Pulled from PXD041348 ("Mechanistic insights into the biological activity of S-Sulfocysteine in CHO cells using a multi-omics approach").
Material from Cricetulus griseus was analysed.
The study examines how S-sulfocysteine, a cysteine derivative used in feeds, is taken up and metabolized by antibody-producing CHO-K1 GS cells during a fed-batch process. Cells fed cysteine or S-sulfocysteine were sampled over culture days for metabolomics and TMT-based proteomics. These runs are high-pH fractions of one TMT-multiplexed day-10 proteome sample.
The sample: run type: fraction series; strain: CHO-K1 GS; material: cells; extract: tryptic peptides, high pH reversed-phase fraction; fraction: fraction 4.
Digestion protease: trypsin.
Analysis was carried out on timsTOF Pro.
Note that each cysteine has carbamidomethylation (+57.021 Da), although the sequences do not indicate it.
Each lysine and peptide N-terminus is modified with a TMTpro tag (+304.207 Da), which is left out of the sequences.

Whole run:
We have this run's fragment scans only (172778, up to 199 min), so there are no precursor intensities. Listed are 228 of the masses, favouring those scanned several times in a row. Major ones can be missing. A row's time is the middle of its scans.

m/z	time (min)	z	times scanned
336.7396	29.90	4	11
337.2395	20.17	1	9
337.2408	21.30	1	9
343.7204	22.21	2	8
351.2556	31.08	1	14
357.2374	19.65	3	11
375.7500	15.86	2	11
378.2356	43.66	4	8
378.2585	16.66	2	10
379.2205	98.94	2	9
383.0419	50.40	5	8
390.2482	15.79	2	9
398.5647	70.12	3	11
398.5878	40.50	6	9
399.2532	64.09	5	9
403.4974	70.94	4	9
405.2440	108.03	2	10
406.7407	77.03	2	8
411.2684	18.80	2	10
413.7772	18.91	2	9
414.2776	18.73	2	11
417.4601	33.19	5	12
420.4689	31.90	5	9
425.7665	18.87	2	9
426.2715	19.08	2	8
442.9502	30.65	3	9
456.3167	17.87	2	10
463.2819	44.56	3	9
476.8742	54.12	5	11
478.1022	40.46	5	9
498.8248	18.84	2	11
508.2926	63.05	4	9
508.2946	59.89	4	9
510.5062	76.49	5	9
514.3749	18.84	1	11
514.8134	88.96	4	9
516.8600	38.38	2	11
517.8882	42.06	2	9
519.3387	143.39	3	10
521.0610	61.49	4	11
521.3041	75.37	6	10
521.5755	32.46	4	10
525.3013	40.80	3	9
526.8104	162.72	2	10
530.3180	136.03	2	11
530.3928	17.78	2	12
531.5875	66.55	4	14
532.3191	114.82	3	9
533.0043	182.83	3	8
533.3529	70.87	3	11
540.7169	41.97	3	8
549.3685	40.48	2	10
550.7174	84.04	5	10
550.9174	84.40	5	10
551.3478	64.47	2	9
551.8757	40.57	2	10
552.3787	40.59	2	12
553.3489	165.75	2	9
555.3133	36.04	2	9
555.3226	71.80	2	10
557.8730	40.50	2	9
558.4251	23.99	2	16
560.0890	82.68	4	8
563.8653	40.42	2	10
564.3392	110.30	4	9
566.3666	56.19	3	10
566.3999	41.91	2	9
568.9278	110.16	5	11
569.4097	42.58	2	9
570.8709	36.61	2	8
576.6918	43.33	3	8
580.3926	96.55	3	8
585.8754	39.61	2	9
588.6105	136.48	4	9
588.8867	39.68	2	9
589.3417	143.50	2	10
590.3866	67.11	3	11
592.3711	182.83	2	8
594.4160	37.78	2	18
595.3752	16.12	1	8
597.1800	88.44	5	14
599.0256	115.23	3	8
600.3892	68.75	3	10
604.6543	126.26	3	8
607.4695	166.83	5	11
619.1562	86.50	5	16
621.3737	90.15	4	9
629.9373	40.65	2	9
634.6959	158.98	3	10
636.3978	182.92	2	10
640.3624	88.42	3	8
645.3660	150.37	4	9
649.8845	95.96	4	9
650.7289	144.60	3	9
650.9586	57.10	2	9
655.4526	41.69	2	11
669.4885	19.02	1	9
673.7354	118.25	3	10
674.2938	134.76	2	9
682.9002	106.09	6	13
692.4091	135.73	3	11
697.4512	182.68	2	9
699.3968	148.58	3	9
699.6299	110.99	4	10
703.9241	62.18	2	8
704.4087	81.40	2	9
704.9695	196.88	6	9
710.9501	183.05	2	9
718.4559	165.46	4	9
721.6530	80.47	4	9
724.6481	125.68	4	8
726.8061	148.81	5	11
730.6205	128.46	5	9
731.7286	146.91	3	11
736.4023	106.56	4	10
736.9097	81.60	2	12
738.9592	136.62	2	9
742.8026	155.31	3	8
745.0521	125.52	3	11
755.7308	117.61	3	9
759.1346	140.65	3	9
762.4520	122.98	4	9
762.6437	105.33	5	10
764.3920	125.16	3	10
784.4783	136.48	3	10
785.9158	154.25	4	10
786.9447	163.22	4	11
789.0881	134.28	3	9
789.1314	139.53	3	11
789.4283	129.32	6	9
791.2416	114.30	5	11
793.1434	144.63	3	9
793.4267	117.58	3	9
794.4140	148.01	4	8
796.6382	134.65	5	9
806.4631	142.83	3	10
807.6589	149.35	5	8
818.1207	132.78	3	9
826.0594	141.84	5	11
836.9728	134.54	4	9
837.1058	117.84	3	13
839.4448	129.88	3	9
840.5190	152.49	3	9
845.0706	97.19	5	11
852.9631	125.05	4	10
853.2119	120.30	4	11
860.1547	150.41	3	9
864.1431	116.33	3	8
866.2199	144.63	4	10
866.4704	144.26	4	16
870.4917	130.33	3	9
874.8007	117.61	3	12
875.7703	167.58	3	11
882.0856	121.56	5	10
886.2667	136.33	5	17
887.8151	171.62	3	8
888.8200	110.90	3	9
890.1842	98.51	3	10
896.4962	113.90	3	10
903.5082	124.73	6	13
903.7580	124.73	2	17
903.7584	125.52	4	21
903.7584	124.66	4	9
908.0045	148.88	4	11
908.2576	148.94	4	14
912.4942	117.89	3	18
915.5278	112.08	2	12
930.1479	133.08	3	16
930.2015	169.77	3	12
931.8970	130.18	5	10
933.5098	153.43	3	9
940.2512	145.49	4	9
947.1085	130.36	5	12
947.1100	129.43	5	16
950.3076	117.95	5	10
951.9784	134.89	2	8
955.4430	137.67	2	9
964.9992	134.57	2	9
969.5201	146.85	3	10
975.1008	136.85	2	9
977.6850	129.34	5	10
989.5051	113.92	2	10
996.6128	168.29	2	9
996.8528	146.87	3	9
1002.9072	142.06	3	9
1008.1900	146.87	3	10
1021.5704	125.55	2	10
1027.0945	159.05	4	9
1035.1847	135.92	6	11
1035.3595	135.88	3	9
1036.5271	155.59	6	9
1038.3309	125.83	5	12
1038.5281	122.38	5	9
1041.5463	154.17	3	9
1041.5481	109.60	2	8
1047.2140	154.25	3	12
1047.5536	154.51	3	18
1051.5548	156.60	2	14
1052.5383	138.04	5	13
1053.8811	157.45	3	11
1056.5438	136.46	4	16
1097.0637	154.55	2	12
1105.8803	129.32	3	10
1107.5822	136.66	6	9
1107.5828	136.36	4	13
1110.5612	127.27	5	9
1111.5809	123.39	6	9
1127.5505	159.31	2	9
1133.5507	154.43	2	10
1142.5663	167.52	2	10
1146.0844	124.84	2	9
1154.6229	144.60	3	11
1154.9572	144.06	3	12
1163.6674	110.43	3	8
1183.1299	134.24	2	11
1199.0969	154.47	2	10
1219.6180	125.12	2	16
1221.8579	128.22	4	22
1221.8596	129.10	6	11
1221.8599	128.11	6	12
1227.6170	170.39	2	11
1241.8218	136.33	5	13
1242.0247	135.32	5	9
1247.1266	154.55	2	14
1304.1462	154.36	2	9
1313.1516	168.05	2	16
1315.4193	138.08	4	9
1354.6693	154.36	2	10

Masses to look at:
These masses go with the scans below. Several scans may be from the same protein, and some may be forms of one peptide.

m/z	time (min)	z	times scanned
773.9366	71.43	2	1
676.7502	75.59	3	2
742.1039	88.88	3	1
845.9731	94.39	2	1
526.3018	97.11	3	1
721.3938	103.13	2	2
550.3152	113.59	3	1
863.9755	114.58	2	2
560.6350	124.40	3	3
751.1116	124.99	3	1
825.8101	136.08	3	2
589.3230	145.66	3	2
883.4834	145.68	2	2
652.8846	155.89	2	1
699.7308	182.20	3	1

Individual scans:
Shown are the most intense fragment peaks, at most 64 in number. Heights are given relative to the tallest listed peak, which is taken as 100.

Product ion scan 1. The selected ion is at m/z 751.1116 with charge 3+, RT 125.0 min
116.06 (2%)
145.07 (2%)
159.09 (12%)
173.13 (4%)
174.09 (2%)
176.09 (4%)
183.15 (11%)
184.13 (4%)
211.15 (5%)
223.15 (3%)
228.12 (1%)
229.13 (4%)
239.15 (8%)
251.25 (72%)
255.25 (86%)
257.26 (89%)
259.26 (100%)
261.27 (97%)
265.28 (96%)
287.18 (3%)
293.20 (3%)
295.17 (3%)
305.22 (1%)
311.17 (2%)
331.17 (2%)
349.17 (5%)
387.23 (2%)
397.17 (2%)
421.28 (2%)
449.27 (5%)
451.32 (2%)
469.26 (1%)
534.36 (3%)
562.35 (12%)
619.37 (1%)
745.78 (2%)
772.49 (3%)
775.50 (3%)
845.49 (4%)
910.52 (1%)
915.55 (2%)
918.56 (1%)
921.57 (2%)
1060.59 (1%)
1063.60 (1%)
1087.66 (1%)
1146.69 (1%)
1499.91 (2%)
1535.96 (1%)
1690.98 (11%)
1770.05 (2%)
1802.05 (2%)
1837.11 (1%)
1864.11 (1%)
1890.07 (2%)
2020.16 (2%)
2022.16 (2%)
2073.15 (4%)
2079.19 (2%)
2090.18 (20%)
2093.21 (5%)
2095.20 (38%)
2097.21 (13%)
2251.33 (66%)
Peak labels: 159.09 imm(W), 421.28 a2, 449.27 b2, 451.32 y1, 534.36 a3, 562.35 b3, 772.49 b5, 775.50 y4, 845.49 y11^2+, 1146.69 y7, 1890.07 y13
Candidate: GSIPIFWSQRPNLK, 90%
From: LIM domain-containing protein 1 (H671_4g13220, A0A061I149)

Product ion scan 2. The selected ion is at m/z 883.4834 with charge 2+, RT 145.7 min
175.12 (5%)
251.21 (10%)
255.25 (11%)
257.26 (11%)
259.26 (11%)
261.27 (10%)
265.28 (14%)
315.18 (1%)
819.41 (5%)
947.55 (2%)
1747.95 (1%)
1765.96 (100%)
Peak labels: 175.12 y1, 819.41 y7, 947.55 b6, 1765.96 precursor
Candidate: LGLIMDGCNSLLR, 60%
From: LIM domain-containing protein 1 (H671_4g13220, A0A061I149), if the peptide is right

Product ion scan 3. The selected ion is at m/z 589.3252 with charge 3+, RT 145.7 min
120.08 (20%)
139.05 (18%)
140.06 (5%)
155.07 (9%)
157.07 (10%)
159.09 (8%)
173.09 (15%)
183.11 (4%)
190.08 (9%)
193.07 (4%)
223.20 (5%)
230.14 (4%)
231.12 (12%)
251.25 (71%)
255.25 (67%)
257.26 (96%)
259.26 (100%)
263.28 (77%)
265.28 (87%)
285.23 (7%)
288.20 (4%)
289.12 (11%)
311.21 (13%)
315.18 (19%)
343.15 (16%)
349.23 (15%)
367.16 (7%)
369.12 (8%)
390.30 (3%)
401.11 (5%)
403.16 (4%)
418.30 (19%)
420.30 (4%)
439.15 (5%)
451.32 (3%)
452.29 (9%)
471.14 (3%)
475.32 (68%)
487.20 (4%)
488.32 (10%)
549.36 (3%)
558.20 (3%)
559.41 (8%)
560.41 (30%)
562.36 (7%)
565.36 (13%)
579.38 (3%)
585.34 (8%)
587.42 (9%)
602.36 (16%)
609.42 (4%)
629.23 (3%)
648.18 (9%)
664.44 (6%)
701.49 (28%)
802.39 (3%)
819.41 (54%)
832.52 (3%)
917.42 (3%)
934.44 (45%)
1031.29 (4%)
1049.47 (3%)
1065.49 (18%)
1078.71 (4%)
Peak labels: 288.20 y2, 390.30 a1, 418.30 b1, 475.32 b2, 488.32 y4, 560.41 a3, 585.34 y5-17, 602.36 y5, 701.49 b4, 802.39 y7-17, 819.41 y7, 832.52 b5, 917.42 y8-17, 934.44 y8, 1065.49 y9
Candidate: LGLIMDGCNSLLR, 99%
From: LIM domain-containing protein 1 (H671_4g13220, A0A061I149)

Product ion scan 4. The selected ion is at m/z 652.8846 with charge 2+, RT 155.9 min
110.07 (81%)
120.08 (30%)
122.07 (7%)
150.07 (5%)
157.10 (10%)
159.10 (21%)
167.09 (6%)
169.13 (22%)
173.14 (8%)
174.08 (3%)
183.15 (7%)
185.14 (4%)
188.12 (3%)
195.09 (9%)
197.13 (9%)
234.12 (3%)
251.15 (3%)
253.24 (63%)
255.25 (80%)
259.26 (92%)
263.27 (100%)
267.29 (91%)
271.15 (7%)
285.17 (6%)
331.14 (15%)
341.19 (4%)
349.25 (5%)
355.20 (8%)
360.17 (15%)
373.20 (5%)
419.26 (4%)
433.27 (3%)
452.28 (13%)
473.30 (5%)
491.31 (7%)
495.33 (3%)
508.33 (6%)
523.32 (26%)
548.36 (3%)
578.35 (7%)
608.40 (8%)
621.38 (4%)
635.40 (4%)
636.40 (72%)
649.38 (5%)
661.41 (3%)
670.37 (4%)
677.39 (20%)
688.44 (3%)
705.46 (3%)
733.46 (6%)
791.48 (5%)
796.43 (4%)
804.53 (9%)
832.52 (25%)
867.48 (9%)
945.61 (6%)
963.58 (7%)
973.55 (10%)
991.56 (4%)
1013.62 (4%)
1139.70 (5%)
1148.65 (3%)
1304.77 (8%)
Peak labels: 110.07 imm(H), 120.08 imm(F), 360.17 y3, 452.28 b1, 495.33 a2, 523.32 b2, 608.40 a3, 636.40 b3, 705.46 a4, 733.46 b4, 804.53 a5, 832.52 b5, 945.61 b6, 1139.70 b8, 1304.77 precursor
Candidate: FALPVLHGF, 99%
From: LIM domain-containing protein 1 (H671_4g13220, A0A061I149)

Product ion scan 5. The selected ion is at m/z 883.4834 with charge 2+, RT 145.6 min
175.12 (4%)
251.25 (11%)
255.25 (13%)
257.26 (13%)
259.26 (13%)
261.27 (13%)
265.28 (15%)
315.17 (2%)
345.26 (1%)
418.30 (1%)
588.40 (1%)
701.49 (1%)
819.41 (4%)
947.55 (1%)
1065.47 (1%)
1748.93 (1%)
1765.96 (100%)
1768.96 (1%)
Same neutral mass as scan 3, in a different charge state and at about the same time. The peaks in common include scan 3's b1, b4, y7 and y9.
Peak labels: 175.12 y1, 418.30 b1, 588.40 b3, 701.49 b4, 819.41 y7, 947.55 b6, 1065.47 y9, 1765.96 precursor
Candidate: LGLIMDGCNSLLR, 90%
From: LIM domain-containing protein 1 (H671_4g13220, A0A061I149)

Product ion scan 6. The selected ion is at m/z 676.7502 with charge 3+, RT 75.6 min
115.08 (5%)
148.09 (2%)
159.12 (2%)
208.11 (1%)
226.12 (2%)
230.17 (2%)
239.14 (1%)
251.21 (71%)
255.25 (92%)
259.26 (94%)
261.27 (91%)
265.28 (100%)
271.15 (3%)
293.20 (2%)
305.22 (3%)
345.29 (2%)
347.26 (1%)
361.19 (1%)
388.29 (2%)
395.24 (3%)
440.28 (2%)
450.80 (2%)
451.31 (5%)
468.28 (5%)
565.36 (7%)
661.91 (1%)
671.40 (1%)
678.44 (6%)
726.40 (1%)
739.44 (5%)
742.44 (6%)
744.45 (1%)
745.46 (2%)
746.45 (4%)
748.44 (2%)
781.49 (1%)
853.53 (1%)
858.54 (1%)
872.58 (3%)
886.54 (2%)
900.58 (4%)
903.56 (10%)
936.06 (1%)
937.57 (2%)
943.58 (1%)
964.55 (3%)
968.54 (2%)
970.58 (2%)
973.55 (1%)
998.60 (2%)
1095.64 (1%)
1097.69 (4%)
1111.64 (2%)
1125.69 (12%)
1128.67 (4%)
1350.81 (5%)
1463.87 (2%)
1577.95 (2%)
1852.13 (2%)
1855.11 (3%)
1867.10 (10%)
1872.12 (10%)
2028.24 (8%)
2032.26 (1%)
Peak labels: 305.22 whole tag, 395.24 y4-17^2+, 440.28 a1, 450.80 b2^2+, 451.31 y1, 468.28 b1, 565.36 y2, 678.44 y3, 872.58 a2, 886.54 y5-17, 900.58 b2, 903.56 y5, 1097.69 a4, 1111.64 y7-17, 1125.69 b4, 1128.67 y7, 1350.81 b6, 1463.87 b7, 1577.95 b8, 2028.24 precursor
Candidate: YKPQPQINK, 90%
From: LIM domain-containing protein 1 (H671_4g13220, A0A061I149)

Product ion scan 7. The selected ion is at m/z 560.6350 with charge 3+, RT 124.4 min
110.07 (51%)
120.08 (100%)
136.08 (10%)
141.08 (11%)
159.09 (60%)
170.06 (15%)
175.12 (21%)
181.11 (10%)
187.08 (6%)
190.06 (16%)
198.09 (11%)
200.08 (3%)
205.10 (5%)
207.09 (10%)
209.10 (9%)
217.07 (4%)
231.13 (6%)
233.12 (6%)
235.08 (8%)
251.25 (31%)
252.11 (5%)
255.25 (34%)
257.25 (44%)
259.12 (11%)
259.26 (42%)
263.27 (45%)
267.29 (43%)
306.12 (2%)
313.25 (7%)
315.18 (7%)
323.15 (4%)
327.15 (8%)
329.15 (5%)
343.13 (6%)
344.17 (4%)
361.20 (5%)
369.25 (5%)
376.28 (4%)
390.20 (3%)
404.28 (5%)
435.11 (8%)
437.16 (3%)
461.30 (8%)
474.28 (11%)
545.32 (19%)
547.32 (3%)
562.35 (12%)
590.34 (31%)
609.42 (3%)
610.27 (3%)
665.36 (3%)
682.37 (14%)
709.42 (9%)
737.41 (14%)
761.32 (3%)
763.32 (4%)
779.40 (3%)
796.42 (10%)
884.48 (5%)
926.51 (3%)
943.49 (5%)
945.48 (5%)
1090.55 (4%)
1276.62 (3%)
Peak labels: 110.07 imm(H), 120.08 imm(F), 159.09 imm(W), 175.12 y1, 181.11 HA-28 internal, 209.10 HA internal, 252.11 NH internal, 344.17 y2-17, 361.20 y2, 390.20 y6-17^2+, 404.28 b1, 461.30 b2, 474.28 y3, 545.32 y4, 562.35 a3, 590.34 b3, 665.36 y5-17, 682.37 y5, 709.42 a4, 737.41 b4, 779.40 y6-17, 796.42 y6, 884.48 b5, 943.49 y7, 1090.55 y8, 1276.62 y10
Candidate: VGEFFNHAIWR, 99%
From: LIM domain-containing protein 1 (H671_4g13220, A0A061I149)

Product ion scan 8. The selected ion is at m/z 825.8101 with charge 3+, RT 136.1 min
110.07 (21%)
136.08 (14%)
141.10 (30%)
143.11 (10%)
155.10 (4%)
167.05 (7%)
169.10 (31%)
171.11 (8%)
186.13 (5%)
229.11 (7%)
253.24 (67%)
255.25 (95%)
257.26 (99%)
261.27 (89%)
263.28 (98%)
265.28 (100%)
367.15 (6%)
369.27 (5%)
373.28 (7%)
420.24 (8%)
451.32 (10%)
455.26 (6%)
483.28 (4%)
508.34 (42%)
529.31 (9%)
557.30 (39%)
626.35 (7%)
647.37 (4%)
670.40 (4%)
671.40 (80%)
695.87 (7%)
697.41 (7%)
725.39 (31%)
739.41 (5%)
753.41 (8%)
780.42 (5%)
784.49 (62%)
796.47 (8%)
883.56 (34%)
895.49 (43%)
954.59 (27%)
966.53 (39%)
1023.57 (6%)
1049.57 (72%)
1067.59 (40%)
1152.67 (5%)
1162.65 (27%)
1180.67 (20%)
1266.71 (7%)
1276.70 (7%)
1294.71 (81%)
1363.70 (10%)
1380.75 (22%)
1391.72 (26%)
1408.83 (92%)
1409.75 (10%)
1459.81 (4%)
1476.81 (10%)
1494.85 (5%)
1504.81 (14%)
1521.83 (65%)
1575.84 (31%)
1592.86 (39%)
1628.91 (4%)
Peak labels: 110.07 imm(H), 136.08 imm(Y), 420.24 b1, 451.32 y1, 508.34 y2, 529.31 a2, 557.30 b2, 626.35 a3, 671.40 y3, 695.87 b11-18^2+, 725.39 b4, 784.49 y4, 883.56 y5, 895.49 b6, 954.59 y6, 966.53 b7, 1049.57 b8-18, 1067.59 b8, 1152.67 a9, 1162.65 b9-18, 1180.67 b9, 1266.71 a10, 1276.70 b10-18, 1294.71 b10, 1391.72 b11-17, 1408.83 y10, 1504.81 b12-17, 1521.83 b12, 1575.84 b13-17, 1592.86 b13
Candidate: DHPAVAATLNNLAVLYGK, 99%
From: Kinesin light chain (H671_5g14925, A0A061I5D2)

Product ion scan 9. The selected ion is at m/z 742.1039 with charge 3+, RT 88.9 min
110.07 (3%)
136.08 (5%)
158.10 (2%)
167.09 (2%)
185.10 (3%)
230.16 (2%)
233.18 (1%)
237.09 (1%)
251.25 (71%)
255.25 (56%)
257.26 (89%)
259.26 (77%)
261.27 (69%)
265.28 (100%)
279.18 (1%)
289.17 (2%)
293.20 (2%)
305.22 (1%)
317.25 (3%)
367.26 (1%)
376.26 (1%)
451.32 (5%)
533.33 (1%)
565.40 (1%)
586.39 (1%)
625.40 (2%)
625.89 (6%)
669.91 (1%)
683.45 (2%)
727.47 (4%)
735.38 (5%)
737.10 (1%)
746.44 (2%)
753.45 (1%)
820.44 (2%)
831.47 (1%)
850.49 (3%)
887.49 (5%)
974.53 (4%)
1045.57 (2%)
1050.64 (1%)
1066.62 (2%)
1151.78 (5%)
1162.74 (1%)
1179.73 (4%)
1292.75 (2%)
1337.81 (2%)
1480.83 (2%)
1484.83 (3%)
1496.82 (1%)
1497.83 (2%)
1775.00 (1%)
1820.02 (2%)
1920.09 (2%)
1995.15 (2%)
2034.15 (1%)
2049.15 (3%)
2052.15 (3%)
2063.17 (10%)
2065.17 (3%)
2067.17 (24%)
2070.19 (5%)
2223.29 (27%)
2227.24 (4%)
Peak labels: 136.08 imm(Y), 305.22 whole tag, 451.32 y1, 625.89 b6^2+, 727.47 y3, 887.49 y4, 974.53 y5, 1045.57 y6, 1179.73 b5, 1337.81 b7, 1497.83 b8
Candidate: TKNNLASCYLK, 90%
From: Kinesin light chain (H671_5g14925, A0A061I5D2)

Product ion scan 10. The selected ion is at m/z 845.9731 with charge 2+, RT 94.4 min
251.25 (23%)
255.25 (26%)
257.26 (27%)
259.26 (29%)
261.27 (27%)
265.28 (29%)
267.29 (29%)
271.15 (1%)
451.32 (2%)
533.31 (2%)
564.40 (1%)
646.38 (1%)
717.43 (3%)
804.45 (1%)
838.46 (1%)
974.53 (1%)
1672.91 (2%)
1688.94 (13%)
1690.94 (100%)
Against scan 9, the neutral mass is about 533.36 Da lighter. Shared peaks include scan 9's y1 and y5. Moved by the same mass: that scan's b5 to 646.38 (b3 here), b7 to 804.45 (b5 here).
Peak labels: 451.32 y1, 564.40 y2, 646.38 b3, 717.43 b4, 804.45 b5, 974.53 y5, 1690.94 precursor
Candidate: NNLASCYLK, 90%
From: Kinesin light chain (H671_5g14925, A0A061I5D2)

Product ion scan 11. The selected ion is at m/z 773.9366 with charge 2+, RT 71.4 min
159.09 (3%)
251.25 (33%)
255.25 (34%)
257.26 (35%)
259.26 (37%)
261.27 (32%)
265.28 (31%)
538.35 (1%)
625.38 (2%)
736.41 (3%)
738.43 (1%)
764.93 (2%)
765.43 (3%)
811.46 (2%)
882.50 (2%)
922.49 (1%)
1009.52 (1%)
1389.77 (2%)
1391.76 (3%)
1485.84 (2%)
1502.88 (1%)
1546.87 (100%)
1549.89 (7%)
Peak labels: 159.09 imm(W), 538.35 y2, 625.38 y3, 736.41 b5, 764.93 precursor-18^2+, 765.43 precursor-17^2+, 811.46 y4, 882.50 y5, 922.49 b6, 1009.52 b7, 1546.87 precursor
Candidate: TTGTAWSSK, 90%
From: G-patch domain and KOW motifs-containing protein (Gpkow, G3HNC0)

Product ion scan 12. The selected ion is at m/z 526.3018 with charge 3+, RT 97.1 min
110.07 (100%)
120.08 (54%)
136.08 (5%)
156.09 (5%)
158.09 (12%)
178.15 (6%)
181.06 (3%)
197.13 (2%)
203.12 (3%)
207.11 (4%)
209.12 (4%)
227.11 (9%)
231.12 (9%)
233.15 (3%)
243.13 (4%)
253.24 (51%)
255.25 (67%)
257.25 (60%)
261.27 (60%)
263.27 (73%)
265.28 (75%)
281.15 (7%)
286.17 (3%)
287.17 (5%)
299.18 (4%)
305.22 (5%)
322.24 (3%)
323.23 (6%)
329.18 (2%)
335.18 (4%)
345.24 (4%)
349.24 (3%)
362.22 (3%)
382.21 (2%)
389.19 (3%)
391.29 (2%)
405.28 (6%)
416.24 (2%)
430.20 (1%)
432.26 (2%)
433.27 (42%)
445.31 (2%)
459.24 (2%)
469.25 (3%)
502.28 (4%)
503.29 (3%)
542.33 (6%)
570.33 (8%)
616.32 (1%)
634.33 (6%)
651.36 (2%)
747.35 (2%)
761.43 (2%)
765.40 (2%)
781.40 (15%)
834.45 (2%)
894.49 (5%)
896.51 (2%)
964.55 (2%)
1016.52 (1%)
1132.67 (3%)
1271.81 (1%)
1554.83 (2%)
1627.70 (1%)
Peak labels: 110.07 imm(H), 120.08 imm(F), 158.09 y1-17, 329.18 SQI internal, 382.21 y9^3+, 405.28 a1, 433.27 b1, 503.29 y4, 542.33 a2, 570.33 b2, 616.32 y5-18, 634.33 y5, 781.40 y6, 894.49 y7
Candidate: QHLLFMSQIR, 99%
From: a variant or close relative of Kinesin light chain (H671_5g14925, A0A061I5D2)

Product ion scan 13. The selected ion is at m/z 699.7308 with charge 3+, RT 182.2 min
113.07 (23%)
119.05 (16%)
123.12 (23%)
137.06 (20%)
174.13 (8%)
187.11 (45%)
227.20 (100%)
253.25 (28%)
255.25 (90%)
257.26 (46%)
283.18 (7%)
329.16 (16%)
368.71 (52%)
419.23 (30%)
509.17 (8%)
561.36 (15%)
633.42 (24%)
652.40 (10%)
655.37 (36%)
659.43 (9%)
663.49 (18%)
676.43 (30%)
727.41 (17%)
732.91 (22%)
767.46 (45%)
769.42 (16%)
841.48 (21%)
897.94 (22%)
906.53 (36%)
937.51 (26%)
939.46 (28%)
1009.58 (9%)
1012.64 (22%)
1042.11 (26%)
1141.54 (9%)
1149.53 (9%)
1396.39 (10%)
Peak labels: no ion series assigned
Candidate: not identified

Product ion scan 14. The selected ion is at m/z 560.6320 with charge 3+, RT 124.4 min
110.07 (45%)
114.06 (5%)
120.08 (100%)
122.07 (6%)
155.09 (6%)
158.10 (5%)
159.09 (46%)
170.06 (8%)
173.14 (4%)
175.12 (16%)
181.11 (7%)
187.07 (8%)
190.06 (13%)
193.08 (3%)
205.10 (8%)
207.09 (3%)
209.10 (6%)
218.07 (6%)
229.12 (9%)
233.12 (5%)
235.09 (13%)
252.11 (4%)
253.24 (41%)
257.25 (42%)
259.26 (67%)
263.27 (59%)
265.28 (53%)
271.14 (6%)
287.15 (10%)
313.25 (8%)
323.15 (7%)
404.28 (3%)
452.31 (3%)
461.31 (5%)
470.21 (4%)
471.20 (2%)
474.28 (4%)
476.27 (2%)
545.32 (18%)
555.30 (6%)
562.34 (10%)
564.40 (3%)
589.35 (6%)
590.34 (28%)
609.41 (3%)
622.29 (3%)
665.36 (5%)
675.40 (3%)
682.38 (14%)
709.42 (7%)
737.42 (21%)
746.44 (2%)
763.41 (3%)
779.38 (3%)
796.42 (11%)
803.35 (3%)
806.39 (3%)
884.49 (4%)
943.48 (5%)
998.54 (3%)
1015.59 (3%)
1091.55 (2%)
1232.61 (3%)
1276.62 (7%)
Same precursor as scan 7 and at about the same time. Shared peaks include scan 7's b5, y1, y3, y4, y5, y6, y7 and y10.
Peak labels: 110.07 imm(H), 120.08 imm(F), 158.10 y1-17, 159.09 imm(W), 175.12 y1, 181.11 HA-28 internal, 209.10 HA internal, 252.11 NH internal, 323.15 NHA internal, 404.28 b1, 461.31 b2, 474.28 y3, 545.32 y4, 562.34 a3, 590.34 b3, 665.36 y5-17, 682.38 y5, 709.42 a4, 737.42 b4, 796.42 y6, 884.49 b5, 943.48 y7, 998.54 b6, 1276.62 y10
Candidate: VGEFFNHAIWR, 90%
From: LIM domain-containing protein 1 (H671_4g13220, A0A061I149)

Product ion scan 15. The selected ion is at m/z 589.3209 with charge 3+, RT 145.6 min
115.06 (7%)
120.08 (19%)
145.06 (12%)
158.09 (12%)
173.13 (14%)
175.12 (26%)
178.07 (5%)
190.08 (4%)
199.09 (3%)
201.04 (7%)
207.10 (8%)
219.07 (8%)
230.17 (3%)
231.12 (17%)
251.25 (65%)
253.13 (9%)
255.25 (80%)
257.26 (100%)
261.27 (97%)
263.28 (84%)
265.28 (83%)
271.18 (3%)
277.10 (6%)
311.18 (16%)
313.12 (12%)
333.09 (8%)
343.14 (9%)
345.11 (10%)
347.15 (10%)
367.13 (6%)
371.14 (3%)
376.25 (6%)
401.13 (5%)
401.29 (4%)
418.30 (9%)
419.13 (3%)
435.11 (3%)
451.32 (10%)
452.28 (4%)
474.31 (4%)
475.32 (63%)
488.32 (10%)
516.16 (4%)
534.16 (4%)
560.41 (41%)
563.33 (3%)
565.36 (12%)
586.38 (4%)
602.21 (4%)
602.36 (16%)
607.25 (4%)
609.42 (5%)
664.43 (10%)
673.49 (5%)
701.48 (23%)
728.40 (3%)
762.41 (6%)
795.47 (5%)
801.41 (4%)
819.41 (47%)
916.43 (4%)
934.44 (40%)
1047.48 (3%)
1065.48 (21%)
The same neutral mass as scan 5, at another charge and at about the same time. Shared peaks include that scan's b1, b4, y1, y7 and y9.
Peak labels: 158.09 y1-17, 175.12 y1, 333.09 DGC internal, 401.29 y3, 418.30 b1, 475.32 b2, 488.32 y4, 560.41 a3, 602.36 y5, 673.49 a4, 701.48 b4, 819.41 y7, 916.43 y8-18, 934.44 y8, 1065.48 y9
Candidate: LGLIMDGCNSLLR, 99%
From: LIM domain-containing protein 1 (H671_4g13220, A0A061I149)

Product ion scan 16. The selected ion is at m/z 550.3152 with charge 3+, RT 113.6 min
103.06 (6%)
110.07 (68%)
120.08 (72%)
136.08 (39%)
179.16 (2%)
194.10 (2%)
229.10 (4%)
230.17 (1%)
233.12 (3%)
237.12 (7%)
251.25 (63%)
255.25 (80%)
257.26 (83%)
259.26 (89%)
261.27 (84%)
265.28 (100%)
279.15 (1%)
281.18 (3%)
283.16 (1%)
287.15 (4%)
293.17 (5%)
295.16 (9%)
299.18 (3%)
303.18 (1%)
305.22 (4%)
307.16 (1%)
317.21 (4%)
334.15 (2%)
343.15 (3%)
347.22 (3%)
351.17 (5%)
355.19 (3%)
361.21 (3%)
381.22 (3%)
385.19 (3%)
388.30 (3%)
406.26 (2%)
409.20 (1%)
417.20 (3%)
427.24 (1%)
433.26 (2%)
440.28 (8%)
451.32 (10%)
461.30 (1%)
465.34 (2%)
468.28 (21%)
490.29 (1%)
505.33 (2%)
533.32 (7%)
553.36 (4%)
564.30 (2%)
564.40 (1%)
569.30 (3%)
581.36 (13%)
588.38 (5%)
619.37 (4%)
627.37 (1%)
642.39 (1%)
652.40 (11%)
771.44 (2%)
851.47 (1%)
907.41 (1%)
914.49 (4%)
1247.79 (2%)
Peak labels: 110.07 imm(H), 120.08 imm(F), 136.08 imm(Y), 305.22 whole tag, 440.28 a1, 451.32 y1, 468.28 b1, 553.36 a2, 581.36 b2, 588.38 y2, 652.40 b3, 914.49 b5
Candidate: YIAFDFHK, 98%
From: LIM domain-containing protein 1 (H671_4g13220, A0A061I149)

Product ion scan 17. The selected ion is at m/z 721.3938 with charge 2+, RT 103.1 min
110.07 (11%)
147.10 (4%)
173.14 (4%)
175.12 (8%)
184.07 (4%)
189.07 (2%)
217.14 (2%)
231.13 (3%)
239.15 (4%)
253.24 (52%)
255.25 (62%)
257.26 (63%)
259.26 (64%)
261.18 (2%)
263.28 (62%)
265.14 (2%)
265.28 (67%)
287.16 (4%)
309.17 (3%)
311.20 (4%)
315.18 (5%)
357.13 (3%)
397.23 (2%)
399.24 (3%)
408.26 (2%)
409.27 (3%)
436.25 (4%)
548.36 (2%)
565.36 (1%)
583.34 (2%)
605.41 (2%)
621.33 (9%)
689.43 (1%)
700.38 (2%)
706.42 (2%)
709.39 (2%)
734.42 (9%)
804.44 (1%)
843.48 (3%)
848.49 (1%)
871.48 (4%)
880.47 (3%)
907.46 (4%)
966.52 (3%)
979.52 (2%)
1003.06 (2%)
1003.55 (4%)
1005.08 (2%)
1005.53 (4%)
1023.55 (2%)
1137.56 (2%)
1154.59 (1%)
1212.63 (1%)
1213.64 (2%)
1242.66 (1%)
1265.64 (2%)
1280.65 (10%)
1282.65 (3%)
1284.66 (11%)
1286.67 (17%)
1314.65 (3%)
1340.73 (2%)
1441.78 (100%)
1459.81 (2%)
Peak labels: 175.12 y1, 408.26 a1, 436.25 b1, 709.39 b4, 907.46 y9, 966.52 b7, 1005.53 b8-18, 1023.55 b8, 1154.59 b9, 1441.78 precursor
Candidate: MVSSLGSGMIR, 90%
From: LIM domain-containing protein 1 (H671_4g13220, A0A061I149)

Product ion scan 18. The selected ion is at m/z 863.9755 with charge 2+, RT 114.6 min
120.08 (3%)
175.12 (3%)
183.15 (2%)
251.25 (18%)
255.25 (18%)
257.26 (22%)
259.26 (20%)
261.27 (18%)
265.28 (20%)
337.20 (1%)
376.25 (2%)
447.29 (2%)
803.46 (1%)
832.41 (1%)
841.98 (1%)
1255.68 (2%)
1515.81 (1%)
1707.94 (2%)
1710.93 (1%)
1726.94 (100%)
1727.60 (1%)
Peak labels: 120.08 imm(F), 175.12 y1, 376.25 b1, 447.29 b2, 803.46 b6, 1726.94 precursor
Candidate: AAPSTAPISFGFTR, 90%
From: G-patch domain and KOW motifs-containing protein (Gpkow, G3HNC0)

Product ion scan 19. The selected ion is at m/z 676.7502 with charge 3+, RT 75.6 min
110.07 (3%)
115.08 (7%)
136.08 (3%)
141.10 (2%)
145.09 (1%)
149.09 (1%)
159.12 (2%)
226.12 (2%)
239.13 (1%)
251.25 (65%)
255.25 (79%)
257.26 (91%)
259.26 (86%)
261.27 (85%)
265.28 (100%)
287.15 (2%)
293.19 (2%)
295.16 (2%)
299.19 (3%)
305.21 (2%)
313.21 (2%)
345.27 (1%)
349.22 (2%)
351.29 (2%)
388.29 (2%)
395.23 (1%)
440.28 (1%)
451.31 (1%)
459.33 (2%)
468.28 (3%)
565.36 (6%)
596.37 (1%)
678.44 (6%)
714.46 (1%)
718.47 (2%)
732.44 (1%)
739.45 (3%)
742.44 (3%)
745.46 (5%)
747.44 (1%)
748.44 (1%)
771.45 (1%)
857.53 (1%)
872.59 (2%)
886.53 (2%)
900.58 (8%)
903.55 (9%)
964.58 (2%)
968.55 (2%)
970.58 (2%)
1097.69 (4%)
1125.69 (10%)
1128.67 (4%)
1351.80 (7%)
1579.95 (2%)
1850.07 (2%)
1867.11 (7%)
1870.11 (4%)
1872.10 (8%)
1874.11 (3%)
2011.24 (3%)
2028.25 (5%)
The same precursor as scan 6 and at about the same time. The peaks in common include that scan's b1, b2, b4, y2, y3, y5 and y7.
Peak labels: 305.21 whole tag, 440.28 a1, 468.28 b1, 565.36 y2, 678.44 y3, 732.44 b7^2+, 872.59 a2, 886.53 y5-17, 900.58 b2, 903.55 y5, 1097.69 a4, 1125.69 b4, 1128.67 y7, 2028.25 precursor
Candidate: YKPQPQINK, 90%
From: LIM domain-containing protein 1 (H671_4g13220, A0A061I149)

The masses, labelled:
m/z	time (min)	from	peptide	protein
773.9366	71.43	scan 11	TTGTAWSSK	Gpkow
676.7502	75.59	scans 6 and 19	YKPQPQINK	LIM domain-containing protein 1 (A0A061I149)
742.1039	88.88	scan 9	TKNNLASCYLK	Kinesin light chain (A0A061I5D2)
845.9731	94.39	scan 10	NNLASCYLK	Kinesin light chain (A0A061I5D2)
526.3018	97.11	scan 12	QHLLFMSQIR	a variant or close relative of Kinesin light chain (A0A061I5D2)
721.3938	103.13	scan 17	MVSSLGSGMIR	LIM domain-containing protein 1 (A0A061I149)
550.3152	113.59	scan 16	YIAFDFHK	LIM domain-containing protein 1 (A0A061I149)
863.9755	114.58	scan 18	AAPSTAPISFGFTR	Gpkow
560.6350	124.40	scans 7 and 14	VGEFFNHAIWR	LIM domain-containing protein 1 (A0A061I149)
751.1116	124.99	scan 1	GSIPIFWSQRPNLK	LIM domain-containing protein 1 (A0A061I149)
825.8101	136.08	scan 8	DHPAVAATLNNLAVLYGK	Kinesin light chain (A0A061I5D2)
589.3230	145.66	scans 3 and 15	LGLIMDGCNSLLR	LIM domain-containing protein 1 (A0A061I149)
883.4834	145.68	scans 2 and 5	LGLIMDGCNSLLR	LIM domain-containing protein 1 (A0A061I149)
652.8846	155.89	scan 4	FALPVLHGF	LIM domain-containing protein 1 (A0A061I149)
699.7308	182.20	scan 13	unknown	-

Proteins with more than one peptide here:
- Scans 1, 3, 4, 5, 6, 7, 14, 15, 16, 17 and 19: 7 peptides of LIM domain-containing protein 1 (H671_4g13220, A0A061I149). These scans cover residues 722-732, 826-834, 912-934, 978-996 and 1122-1134 of its 1241 residues. Scan 2 may belong here too.
- Scans 8, 9, 10 and 12: 4 peptides of Kinesin light chain (H671_5g14925, A0A061I5D2) or of its close relatives.
- Scans 11 and 18: 2 peptides of G-patch domain and KOW motifs-containing protein (Gpkow, G3HNC0). These scans cover residues 10-23 and 314-322 of its 484 residues.